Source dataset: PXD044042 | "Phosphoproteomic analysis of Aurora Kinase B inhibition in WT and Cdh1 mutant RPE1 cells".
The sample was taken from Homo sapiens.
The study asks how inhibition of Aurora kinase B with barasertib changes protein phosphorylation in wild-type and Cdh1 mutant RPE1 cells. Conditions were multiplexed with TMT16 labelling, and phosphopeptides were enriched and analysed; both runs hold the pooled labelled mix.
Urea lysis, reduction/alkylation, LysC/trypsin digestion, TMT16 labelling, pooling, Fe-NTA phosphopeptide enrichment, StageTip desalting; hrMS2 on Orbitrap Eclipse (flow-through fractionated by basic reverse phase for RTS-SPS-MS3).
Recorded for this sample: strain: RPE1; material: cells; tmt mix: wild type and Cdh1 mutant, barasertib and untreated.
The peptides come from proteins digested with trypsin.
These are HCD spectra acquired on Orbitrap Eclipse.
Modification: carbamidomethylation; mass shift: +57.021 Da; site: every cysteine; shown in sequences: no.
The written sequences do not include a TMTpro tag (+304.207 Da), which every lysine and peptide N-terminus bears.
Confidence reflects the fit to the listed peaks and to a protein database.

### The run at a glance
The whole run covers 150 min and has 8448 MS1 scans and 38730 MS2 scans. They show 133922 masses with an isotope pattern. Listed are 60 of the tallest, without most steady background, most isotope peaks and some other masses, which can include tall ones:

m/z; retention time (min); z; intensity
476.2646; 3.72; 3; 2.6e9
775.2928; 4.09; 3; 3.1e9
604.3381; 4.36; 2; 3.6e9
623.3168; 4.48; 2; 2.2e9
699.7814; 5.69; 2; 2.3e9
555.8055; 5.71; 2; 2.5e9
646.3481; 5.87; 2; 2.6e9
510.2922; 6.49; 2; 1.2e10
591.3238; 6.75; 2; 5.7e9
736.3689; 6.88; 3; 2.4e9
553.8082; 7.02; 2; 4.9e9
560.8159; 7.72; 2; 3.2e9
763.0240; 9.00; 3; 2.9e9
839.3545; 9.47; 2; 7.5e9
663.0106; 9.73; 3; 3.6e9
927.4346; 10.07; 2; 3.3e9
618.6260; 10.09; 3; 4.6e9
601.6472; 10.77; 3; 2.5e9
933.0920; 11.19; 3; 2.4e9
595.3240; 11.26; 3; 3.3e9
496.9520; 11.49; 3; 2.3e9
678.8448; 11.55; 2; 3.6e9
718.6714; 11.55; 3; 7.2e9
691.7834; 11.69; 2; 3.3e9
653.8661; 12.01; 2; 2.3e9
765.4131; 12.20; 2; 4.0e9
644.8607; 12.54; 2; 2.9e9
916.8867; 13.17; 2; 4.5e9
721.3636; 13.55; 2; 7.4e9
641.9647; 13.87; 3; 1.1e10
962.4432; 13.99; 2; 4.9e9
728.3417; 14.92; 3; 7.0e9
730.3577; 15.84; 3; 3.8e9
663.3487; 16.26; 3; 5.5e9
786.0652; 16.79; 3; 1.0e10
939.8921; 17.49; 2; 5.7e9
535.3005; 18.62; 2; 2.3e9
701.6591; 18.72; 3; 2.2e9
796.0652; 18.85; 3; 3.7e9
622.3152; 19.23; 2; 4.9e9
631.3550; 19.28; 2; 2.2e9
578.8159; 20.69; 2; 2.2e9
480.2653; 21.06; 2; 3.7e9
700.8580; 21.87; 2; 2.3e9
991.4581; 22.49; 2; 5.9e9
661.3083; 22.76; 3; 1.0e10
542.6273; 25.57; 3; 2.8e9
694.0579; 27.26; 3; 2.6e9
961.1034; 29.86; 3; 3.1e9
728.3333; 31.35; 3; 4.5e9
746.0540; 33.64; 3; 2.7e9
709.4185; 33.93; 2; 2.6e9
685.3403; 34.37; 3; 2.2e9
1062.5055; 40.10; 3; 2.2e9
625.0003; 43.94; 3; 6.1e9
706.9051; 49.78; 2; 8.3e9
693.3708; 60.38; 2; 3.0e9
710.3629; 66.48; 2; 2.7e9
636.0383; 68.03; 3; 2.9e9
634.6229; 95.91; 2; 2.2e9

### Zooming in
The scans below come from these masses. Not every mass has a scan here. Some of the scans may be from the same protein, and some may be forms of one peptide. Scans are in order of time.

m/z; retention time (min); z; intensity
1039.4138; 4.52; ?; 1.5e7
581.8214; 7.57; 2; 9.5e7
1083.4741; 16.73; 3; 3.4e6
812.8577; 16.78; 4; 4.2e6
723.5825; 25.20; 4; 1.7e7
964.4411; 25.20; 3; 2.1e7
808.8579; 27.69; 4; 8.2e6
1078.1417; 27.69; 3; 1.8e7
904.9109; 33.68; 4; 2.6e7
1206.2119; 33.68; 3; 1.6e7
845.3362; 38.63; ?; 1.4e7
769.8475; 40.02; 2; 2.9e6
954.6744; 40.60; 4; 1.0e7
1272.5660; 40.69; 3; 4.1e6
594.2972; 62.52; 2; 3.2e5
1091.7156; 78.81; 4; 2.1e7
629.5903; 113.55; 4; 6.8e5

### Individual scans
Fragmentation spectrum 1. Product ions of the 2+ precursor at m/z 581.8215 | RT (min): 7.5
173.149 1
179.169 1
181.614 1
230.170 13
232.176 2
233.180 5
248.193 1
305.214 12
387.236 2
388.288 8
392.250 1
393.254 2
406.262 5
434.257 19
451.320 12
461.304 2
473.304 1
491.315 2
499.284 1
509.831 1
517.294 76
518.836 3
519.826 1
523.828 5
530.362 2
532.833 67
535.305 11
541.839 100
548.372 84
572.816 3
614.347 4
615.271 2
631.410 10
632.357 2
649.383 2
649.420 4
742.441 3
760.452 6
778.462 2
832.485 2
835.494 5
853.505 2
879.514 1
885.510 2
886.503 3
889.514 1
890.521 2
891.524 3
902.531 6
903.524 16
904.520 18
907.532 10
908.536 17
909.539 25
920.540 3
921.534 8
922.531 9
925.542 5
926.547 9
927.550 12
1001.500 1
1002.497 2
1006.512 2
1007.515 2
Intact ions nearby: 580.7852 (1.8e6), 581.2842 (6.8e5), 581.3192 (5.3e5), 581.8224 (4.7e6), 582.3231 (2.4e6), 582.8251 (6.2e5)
Annotated peaks: none made
Rank 1: unassigned

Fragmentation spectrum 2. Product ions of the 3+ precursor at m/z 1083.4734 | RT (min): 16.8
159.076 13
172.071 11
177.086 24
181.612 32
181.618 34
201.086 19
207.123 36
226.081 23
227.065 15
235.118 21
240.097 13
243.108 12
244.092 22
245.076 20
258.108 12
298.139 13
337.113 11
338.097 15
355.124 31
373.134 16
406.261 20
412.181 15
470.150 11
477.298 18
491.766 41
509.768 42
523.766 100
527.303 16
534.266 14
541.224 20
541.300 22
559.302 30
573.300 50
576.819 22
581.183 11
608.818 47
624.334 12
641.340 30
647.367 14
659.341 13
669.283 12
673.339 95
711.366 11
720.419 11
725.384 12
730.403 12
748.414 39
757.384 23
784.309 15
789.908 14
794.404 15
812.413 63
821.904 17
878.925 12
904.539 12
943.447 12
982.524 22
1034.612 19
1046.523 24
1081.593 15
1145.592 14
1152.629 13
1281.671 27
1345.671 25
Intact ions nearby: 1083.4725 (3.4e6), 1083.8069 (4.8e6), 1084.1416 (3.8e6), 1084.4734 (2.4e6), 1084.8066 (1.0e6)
Annotated peaks:
159.076	y2-H2O
172.071	int NG
177.086	y2
201.086	int AE
207.123	int PH-CO
226.081	int EN-H2O
227.065	int DE-H2O
235.118	int PH
240.097	int EQ-H2O
243.108	int NGA
244.092	int EN
245.076	int DE
258.108	int EQ
298.139	int AEP
355.124	int ENE-H2O
373.134	int ENE
406.261	b1
412.181	int PAEN
477.298	b2
523.766	b7^2+
534.266	int PHVAE
541.224	int PAENE
573.300	b8^2+
608.818	b9^2+
624.334	b3
647.367	b4-CH4SO
669.283	int PAENEQ
673.339	b10^2+
711.366	b4
748.414	b5-CH4SO
757.384	b12^2+
794.404	b5-H2O
812.413	b5
821.904	b13^2+
878.925	b14^2+
943.447	b15^2+
982.524	b7-CH4SO
1046.523	b7
1081.593	b8-CH4SO
1145.592	b8
1152.629	b9-CH4SO
1281.671	b10-CH4SO
1345.671	b10
Rank 1: TAM(ox)STPHVAEPAENEQDEQDENGAEASA
Confidence: firm
Runners-up: none
Source protein: Moesin (MSN, P26038)

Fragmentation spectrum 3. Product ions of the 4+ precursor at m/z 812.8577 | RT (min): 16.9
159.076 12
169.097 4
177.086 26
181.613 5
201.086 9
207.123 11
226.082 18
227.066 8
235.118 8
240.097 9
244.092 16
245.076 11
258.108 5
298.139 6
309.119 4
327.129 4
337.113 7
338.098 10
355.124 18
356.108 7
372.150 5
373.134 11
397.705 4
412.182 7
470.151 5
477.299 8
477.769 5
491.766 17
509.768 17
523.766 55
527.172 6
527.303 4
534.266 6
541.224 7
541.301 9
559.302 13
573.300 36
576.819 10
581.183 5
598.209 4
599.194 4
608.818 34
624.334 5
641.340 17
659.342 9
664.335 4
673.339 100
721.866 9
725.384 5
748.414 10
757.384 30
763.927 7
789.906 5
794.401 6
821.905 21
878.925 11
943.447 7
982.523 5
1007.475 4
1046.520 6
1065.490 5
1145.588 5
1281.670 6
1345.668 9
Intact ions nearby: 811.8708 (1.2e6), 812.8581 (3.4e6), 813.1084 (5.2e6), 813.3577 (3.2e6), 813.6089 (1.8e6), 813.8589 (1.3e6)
Same neutral mass as scan 2, in a different charge state and at about the same time. Recurring here: that scan's b9^2+, b10, b10^2+, b12^2+, b13^2+, b14^2+, b15^2+ and y2.
Annotated peaks:
159.076	y2-H2O
169.097	int PA
177.086	y2
201.086	int AE
207.123	int PH-CO
226.082	int EN-H2O
227.066	int DE-H2O
235.118	int PH
240.097	int EQ-H2O
244.092	int EN
245.076	int DE
258.108	int EQ
298.139	int AEP
355.124	int ENE-H2O
372.150	int NEQ
373.134	int ENE
412.182	int PAEN
477.299	b2
523.766	b7^2+
534.266	int PHVAE
541.224	int PAENE
573.300	b8^2+
608.818	b9^2+
624.334	b3
664.335	b10-H2O^2+
673.339	b10^2+
721.866	b11^2+
748.414	b5-CH4SO
757.384	b12^2+
794.401	b5-H2O
821.905	b13^2+
878.925	b14^2+
943.447	b15^2+
982.523	b7-CH4SO
1007.475	b16^2+
1046.520	b7
1145.588	b8
1281.670	b10-CH4SO
1345.668	b10
Rank 1: TAM(ox)STPHVAEPAENEQDEQDENGAEASA
Confidence: good
Runners-up: none
Source protein: Moesin (MSN, P26038)

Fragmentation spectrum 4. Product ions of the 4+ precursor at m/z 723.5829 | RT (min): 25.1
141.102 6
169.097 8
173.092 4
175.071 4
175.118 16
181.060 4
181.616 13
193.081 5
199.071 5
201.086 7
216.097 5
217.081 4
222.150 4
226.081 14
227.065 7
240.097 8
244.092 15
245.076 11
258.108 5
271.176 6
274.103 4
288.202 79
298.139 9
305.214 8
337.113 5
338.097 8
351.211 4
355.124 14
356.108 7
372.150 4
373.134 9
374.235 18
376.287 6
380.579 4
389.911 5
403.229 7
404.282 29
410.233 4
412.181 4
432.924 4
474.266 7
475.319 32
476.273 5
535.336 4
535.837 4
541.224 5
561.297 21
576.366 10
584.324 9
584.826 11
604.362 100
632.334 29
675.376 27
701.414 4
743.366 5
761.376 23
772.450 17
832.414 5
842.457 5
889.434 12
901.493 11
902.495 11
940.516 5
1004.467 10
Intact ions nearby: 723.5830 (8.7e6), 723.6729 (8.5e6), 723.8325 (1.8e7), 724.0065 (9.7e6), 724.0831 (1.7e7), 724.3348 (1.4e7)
Annotated peaks:
141.102	int PA-CO
169.097	int PA
173.092	int AE-CO
175.118	y1
201.086	int AE
216.097	int EN-CO
217.081	int DE-CO
226.081	int EN-H2O
227.065	int DE-H2O
240.097	int EQ-H2O
244.092	int EN
245.076	int DE
258.108	int EQ
271.176	y2-NH3
274.103	int SAD
288.202	y2
298.139	int AEP
305.214	cleaved tag
355.124	int ENE-H2O
372.150	int NEQ
373.134	int ENE
376.287	a1
403.229	y3
404.282	b1
412.181	int PAEN
474.266	y4
475.319	b2
541.224	int PAENE
561.297	y5
576.366	a3
604.362	b3
632.334	y6
701.414	b4
743.366	y7-H2O
761.376	y7
772.450	b5
832.414	y8
889.434	y9
901.493	b6
902.495	b6 isotope
Rank 1: VAEPAENEQDEQDENGAEASADLR
Confidence: firm
Runners-up: none
Source protein: Moesin (MSN, P26038)

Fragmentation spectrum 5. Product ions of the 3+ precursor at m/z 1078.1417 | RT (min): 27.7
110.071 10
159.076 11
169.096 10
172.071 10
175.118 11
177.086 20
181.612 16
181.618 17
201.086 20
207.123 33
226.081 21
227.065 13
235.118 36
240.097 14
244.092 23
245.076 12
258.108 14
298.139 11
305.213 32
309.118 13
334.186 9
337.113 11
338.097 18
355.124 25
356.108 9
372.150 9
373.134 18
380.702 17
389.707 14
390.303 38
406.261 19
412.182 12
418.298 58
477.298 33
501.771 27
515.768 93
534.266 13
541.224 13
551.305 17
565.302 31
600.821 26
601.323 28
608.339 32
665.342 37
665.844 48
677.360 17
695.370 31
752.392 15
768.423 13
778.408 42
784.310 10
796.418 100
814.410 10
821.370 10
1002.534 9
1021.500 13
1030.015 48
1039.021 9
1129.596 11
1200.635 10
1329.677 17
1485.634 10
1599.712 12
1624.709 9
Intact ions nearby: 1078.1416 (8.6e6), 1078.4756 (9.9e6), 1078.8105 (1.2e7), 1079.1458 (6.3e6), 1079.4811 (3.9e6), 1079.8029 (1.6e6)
Compared with scan 2, the neutral mass is about 16.00 Da lighter. The peaks in common include that scan's b1, b2 and y2. Shifted by that mass, divided by the ion's charge: that scan's b3 to 608.339, b4 to 695.370, b5 to 796.418, b7^2+ to 515.768, b8 to 1129.596.
Annotated peaks:
110.071	imm H
159.076	y2-H2O
177.086	y2
240.097	int GAE-H2O
258.108	int GAE
298.139	int AEP
305.213	cleaved tag
334.186	int PHV
355.124	int ENE-H2O
372.150	int NEQ
373.134	int ENE
406.261	b1
412.182	int PAEN
477.298	b2
515.768	b7^2+
534.266	int PHVAE
541.224	int PAENE
565.302	b8^2+
600.821	b9^2+
601.323	b9^2+ isotope
608.339	b3
665.342	b10^2+
665.844	b10^2+ isotope
677.360	b4-H2O
695.370	b4
768.423	a5
778.408	b5-H2O
796.418	b5
1129.596	b8
1200.635	b9
1329.677	b10
Rank 1: TAMSTPHVAEPAENEQDEQDENGAEASA
Confidence: good
Runners-up: none
Source protein: Moesin (MSN, P26038)

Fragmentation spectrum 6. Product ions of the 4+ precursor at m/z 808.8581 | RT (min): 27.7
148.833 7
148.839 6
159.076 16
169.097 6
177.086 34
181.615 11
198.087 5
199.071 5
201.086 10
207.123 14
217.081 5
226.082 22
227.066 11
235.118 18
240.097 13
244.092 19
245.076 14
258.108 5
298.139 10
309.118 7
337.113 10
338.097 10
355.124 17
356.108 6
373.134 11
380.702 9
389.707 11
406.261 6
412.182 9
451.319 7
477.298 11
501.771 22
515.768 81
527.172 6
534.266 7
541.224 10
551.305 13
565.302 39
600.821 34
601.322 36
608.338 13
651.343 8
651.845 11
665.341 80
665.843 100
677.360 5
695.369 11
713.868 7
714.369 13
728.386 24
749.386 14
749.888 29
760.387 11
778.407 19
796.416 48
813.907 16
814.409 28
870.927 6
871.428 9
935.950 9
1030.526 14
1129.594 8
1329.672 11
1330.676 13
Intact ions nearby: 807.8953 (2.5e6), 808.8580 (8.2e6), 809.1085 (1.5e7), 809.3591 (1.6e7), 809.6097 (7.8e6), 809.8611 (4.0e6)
The same neutral mass as scan 5, at another charge and at about the same time. Shared peaks include that scan's b5, b7^2+, b8, b8^2+, b9^2+, b10, b10^2+ and y2.
Annotated peaks:
159.076	y2-H2O
169.097	int PA
177.086	y2
201.086	int AE
207.123	int PH-CO
217.081	int DE-CO
226.082	int EN-H2O
227.066	int DE-H2O
235.118	int PH
240.097	int EQ-H2O
244.092	int EN
245.076	int DE
258.108	int EQ
298.139	int AEP
355.124	int ENE-H2O
373.134	int ENE
406.261	b1
412.182	int PAEN
477.298	b2
515.768	b7^2+
534.266	int PHVAE
541.224	int PAENE
565.302	b8^2+
600.821	b9^2+
601.322	b9^2+ isotope
608.338	b3
665.341	b10^2+
665.843	b10^2+ isotope
677.360	b4-H2O
695.369	b4
713.868	b11^2+
749.386	b12^2+
778.407	b5-H2O
796.416	b5
813.907	b13^2+
814.409	b13^2+ isotope
870.927	b14^2+
871.428	b14^2+ isotope
1030.526	b7
1129.594	b8
1329.672	b10
1330.676	b10 isotope
Rank 1: TAMSTPHVAEPAENEQDEQDENGAEASA
Confidence: firm
Runners-up: none
Source protein: Moesin (MSN, P26038)

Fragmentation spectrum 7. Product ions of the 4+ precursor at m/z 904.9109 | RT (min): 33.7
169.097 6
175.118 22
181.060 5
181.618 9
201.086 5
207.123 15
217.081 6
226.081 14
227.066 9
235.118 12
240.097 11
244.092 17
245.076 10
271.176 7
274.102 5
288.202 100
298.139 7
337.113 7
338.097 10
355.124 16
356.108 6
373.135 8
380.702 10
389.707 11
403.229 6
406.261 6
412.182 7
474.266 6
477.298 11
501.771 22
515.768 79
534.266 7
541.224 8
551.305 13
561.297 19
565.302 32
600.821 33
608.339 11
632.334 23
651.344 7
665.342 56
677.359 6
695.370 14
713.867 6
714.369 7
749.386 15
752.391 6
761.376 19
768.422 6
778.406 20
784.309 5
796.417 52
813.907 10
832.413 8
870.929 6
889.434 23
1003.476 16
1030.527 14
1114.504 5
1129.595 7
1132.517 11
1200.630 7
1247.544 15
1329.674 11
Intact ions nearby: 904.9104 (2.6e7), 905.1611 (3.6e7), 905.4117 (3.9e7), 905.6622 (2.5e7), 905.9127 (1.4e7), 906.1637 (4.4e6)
Relative to scan 6, this peptide measures about 384.21 Da heavier. Shared peaks include scan 6's b8^2+, b9^2+, b10, b10^2+, b11^2+, b12^2+, b13^2+ and b14^2+. Moved by the same mass: scan 6's y2 to 561.297 (y5 here).
Annotated peaks:
169.097	int PA
175.118	y1
201.086	int AE
207.123	int PH-CO
217.081	int DE-CO
226.081	int EN-H2O
227.066	int DE-H2O
235.118	int PH
244.092	int EN
245.076	int DE
271.176	y2-NH3
274.102	int SAD
288.202	y2
298.139	int AEP
355.124	int ENE-H2O
373.135	int ENE
403.229	y3
406.261	b1
412.182	int PAEN
474.266	y4
477.298	b2
515.768	b7^2+
534.266	int PHVAE
541.224	int PAENE
561.297	y5
565.302	b8^2+
600.821	b9^2+
608.339	b3
632.334	y6
665.342	b10^2+
677.359	b4-H2O
695.370	b4
713.867	b11^2+
714.369	b11^2+ isotope
749.386	b12^2+
761.376	y7
768.422	a5
778.406	b5-H2O
796.417	b5
813.907	b13^2+
832.413	y8
870.929	b14^2+
889.434	y9
1003.476	y10
1030.527	b7
1114.504	y11-H2O
1129.595	b8
1132.517	y11
1200.630	b9
1247.544	y12
1329.674	b10
Rank 1: TAMSTPHVAEPAENEQDEQDENGAEASADLR
Confidence: firm
Runners-up: none
Source protein: Moesin (MSN, P26038)

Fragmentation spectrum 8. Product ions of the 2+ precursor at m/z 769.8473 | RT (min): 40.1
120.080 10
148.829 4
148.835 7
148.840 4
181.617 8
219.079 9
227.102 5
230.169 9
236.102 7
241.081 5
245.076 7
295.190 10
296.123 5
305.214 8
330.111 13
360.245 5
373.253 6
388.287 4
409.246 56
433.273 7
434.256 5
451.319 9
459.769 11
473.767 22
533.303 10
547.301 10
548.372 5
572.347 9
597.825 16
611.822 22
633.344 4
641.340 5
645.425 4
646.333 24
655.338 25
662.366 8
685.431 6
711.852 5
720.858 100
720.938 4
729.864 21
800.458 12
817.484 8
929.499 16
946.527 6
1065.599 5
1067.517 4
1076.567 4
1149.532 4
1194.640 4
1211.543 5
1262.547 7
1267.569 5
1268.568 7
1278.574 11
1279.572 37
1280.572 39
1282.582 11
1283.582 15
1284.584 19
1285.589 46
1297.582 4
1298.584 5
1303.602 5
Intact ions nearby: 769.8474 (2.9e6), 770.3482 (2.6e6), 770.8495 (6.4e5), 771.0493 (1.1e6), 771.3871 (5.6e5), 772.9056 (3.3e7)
Annotated peaks:
120.080	imm F
219.079	y2-H3PO4
245.076	int DE
305.214	cleaved tag
409.246	b4^2+
433.273	b1
473.767	b5^2+
547.301	b6^2+
572.347	b2-NH3
611.822	b7^2+
646.333	b8-H3PO4^2+
685.431	b3-NH3
720.858	p-H3PO4^2+
800.458	b4-NH3
817.484	b4
929.499	b5-NH3
946.527	b5
1076.567	b6-NH3
Rank 1: QRIDEFES(ph)M
Confidence: firm
Runners-up: none
Source protein: Moesin (MSN, P26038) (or a close relative)

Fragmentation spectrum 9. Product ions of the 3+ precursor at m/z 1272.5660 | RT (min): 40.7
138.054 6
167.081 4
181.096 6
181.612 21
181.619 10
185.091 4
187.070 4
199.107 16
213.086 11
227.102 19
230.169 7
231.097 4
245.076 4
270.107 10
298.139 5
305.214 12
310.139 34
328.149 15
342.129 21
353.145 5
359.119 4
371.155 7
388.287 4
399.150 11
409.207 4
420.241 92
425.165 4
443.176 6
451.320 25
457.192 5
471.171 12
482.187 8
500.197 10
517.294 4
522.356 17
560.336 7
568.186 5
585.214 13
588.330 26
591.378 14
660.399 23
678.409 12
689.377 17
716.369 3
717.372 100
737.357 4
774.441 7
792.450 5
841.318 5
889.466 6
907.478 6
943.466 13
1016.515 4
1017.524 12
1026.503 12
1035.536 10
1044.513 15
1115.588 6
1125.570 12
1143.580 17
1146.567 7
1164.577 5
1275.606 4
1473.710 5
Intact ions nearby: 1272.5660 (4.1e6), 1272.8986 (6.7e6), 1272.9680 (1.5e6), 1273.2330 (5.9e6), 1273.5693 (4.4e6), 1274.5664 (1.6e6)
Annotated peaks:
181.096	int TP-H2O
185.091	int PD-CO
187.070	int GE
199.107	int TP
213.086	int PD
227.102	int EP
231.097	int ET
245.076	int ED
270.107	int PDG
298.139	int PAE
305.214	cleaved tag
310.139	int PET-H2O
328.149	int PET
342.129	int PED
359.119	int DEN
399.150	int PDGE
420.241	b1
443.176	int TPED
451.320	y1
457.192	int EPET
471.171	int PEDE
500.197	int PDGET
517.294	b2
522.356	y2
560.336	a3
585.214	int PEDEN
588.330	b3
591.378	y3-H3PO4
678.409	y4-H3PO4
689.377	a4
717.372	b4
792.450	y5-H3PO4
907.478	y6-H3PO4
943.466	b6
1016.515	a7
1026.503	b7-H2O
1035.536	y8-H3PO4
1044.513	b7
1115.588	a8
1125.570	b8-H2O
1143.580	b8
1164.577	y9-H3PO4
Rank 1: DPAEPETVPDGETPEDENPTEEGADNSS(ph)AK
Confidence: good
Runners-up: none
Source protein: Probable RNA-binding protein 19 (RBM19, Q9Y4C8)

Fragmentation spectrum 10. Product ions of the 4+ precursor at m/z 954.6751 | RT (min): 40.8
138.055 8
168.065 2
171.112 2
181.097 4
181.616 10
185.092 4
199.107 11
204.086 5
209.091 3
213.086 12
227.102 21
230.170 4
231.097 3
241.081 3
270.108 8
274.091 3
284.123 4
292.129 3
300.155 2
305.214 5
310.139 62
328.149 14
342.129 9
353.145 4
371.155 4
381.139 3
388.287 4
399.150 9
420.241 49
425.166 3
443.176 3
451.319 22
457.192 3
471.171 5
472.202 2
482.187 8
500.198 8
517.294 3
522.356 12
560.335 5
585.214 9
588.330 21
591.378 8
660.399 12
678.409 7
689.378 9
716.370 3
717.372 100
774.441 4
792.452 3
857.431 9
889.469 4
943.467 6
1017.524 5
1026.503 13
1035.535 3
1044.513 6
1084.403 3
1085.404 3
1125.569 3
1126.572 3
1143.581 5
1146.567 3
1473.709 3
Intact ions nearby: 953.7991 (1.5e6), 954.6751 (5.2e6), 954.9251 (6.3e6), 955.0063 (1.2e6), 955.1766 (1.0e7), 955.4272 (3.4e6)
The same neutral mass as scan 9, at another charge and at about the same time. Shared peaks include scan 9's b2, b3, b4, b6, b7, b8, y1 and y2.
Annotated peaks:
171.112	int TP-CO
181.097	int TP-H2O
185.092	int PD-CO
199.107	int TP
209.091	int EP-H2O
213.086	int PD
227.102	int EP
231.097	int ET
270.108	int PDG
305.214	cleaved tag
310.139	int PET-H2O
328.149	int PET
342.129	int PED
399.150	int PDGE
420.241	b1
443.176	int TPED
451.319	y1
457.192	int EPET
471.171	int PEDE
500.198	int PDGET
517.294	b2
522.356	y2
560.335	a3
585.214	int PEDEN
588.330	b3
591.378	y3-H3PO4
678.409	y4-H3PO4
689.378	a4
717.372	b4
792.452	y5-H3PO4
943.467	b6
1026.503	b7-H2O
1035.535	y8-H3PO4
1044.513	b7
1125.569	b8-H2O
1126.572	b8-H2O isotope
1143.581	b8
Rank 1: DPAEPETVPDGETPEDENPTEEGADNSS(ph)AK
Confidence: fair
Runners-up: DPAEPETVPDGETPEDENPTEEGADNS(ph)SAK (speculative)
Source protein: Probable RNA-binding protein 19 (RBM19, Q9Y4C8)

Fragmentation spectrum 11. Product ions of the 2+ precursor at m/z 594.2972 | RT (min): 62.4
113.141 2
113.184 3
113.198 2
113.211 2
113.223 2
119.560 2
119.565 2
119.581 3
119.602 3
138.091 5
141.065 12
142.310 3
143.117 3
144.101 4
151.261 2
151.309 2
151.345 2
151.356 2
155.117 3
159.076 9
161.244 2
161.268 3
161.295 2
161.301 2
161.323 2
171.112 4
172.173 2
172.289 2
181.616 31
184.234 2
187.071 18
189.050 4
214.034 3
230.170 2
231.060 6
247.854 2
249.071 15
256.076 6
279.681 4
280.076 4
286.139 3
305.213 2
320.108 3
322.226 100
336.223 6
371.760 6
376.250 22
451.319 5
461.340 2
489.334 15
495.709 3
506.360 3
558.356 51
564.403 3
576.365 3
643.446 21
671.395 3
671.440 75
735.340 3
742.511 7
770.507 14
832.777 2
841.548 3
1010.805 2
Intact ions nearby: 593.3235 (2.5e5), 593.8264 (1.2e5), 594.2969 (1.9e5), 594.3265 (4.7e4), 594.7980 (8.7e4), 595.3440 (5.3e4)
Annotated peaks:
231.060	y2-H2O
249.071	y2
286.139	int VAD
305.213	cleaved tag
320.108	y3
376.250	b1
461.340	a2
489.334	b2
558.356	b3-H3PO4
671.440	b4-H3PO4
770.507	b5-H3PO4
841.548	b6-H3PO4
Rank 1: ALS(ph)IVADD
Confidence: firm
Runners-up: none
Source protein: Bridging integrator 3 (BIN3, Q9NQY0)

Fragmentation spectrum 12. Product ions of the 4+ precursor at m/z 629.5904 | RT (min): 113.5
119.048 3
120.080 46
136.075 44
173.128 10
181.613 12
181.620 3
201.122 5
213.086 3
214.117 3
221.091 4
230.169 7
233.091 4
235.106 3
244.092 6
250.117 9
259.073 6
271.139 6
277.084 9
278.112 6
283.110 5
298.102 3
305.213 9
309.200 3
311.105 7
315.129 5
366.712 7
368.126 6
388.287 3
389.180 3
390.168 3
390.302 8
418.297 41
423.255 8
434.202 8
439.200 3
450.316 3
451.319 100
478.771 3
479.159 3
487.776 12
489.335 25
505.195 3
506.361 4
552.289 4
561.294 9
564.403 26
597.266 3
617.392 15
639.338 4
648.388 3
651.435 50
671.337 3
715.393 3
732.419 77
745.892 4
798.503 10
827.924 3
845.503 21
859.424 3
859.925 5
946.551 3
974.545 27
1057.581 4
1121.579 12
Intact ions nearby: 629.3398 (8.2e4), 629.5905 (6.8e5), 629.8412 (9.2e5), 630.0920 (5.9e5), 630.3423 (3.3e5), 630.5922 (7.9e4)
Annotated peaks:
120.080	imm F
136.075	imm Y
173.128	int SI-CO
201.122	int SI
214.117	int VN
221.091	int YG
235.106	int FS
244.092	int QD
250.117	int NY-CO
259.073	int EM(ox)-H2O
271.139	int GVN
277.084	int EM(ox)
278.112	int NY
283.110	int M(ox)Y-CO
305.213	cleaved tag
311.105	int M(ox)Y
315.129	int AQD
368.126	int M(ox)YG
390.168	int LEM(ox)
390.302	a1
418.297	b1
434.202	int YGVN
451.319	y1
489.335	b2
505.195	int DLEM(ox)
564.403	y2
617.392	b3
651.435	y3
715.393	b4-NH3
732.419	b4
798.503	y4
845.503	b5
946.551	a6
974.545	b6
1057.581	b7-CH4SO
1121.579	b7
Rank 1: IAQDLEM(ox)YGVNYFSIK
Confidence: firm
Runners-up: none
Source protein: Moesin (MSN, P26038)

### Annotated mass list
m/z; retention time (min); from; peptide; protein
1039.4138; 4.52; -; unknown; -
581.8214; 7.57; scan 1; unknown; -
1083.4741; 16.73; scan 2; TAM(ox)STPHVAEPAENEQDEQDENGAEASA; MSN
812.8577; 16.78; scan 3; TAM(ox)STPHVAEPAENEQDEQDENGAEASA; MSN
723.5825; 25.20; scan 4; VAEPAENEQDEQDENGAEASADLR; MSN
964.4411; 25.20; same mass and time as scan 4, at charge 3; VAEPAENEQDEQDENGAEASADLR; MSN
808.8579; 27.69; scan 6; TAMSTPHVAEPAENEQDEQDENGAEASA; MSN
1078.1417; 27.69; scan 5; TAMSTPHVAEPAENEQDEQDENGAEASA; MSN
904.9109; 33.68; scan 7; TAMSTPHVAEPAENEQDEQDENGAEASADLR; MSN
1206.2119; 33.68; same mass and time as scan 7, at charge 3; TAMSTPHVAEPAENEQDEQDENGAEASADLR; MSN
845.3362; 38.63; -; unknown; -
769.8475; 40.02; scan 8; QRIDEFES(ph)M; MSN (or a close relative)
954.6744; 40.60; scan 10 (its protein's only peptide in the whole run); DPAEPETVPDGETPEDENPTEEGADNSS(ph)AK (site uncertain); RBM19 (rests on one peptide)
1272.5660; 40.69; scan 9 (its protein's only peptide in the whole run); DPAEPETVPDGETPEDENPTEEGADNSS(ph)AK; RBM19 (rests on one peptide)
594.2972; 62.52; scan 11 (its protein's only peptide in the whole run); ALS(ph)IVADD; BIN3 (rests on one peptide)
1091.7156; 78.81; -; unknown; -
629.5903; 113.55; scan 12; IAQDLEM(ox)YGVNYFSIK; MSN

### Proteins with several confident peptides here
- Scans 2, 3, 4, 5, 6, 7, 8 and 12: 5 peptides of Moesin (MSN, P26038). These scans cover residues 194-209, 465-495 and 569-577 of its 577 residues. 1 of the peptides could also come from a close relative.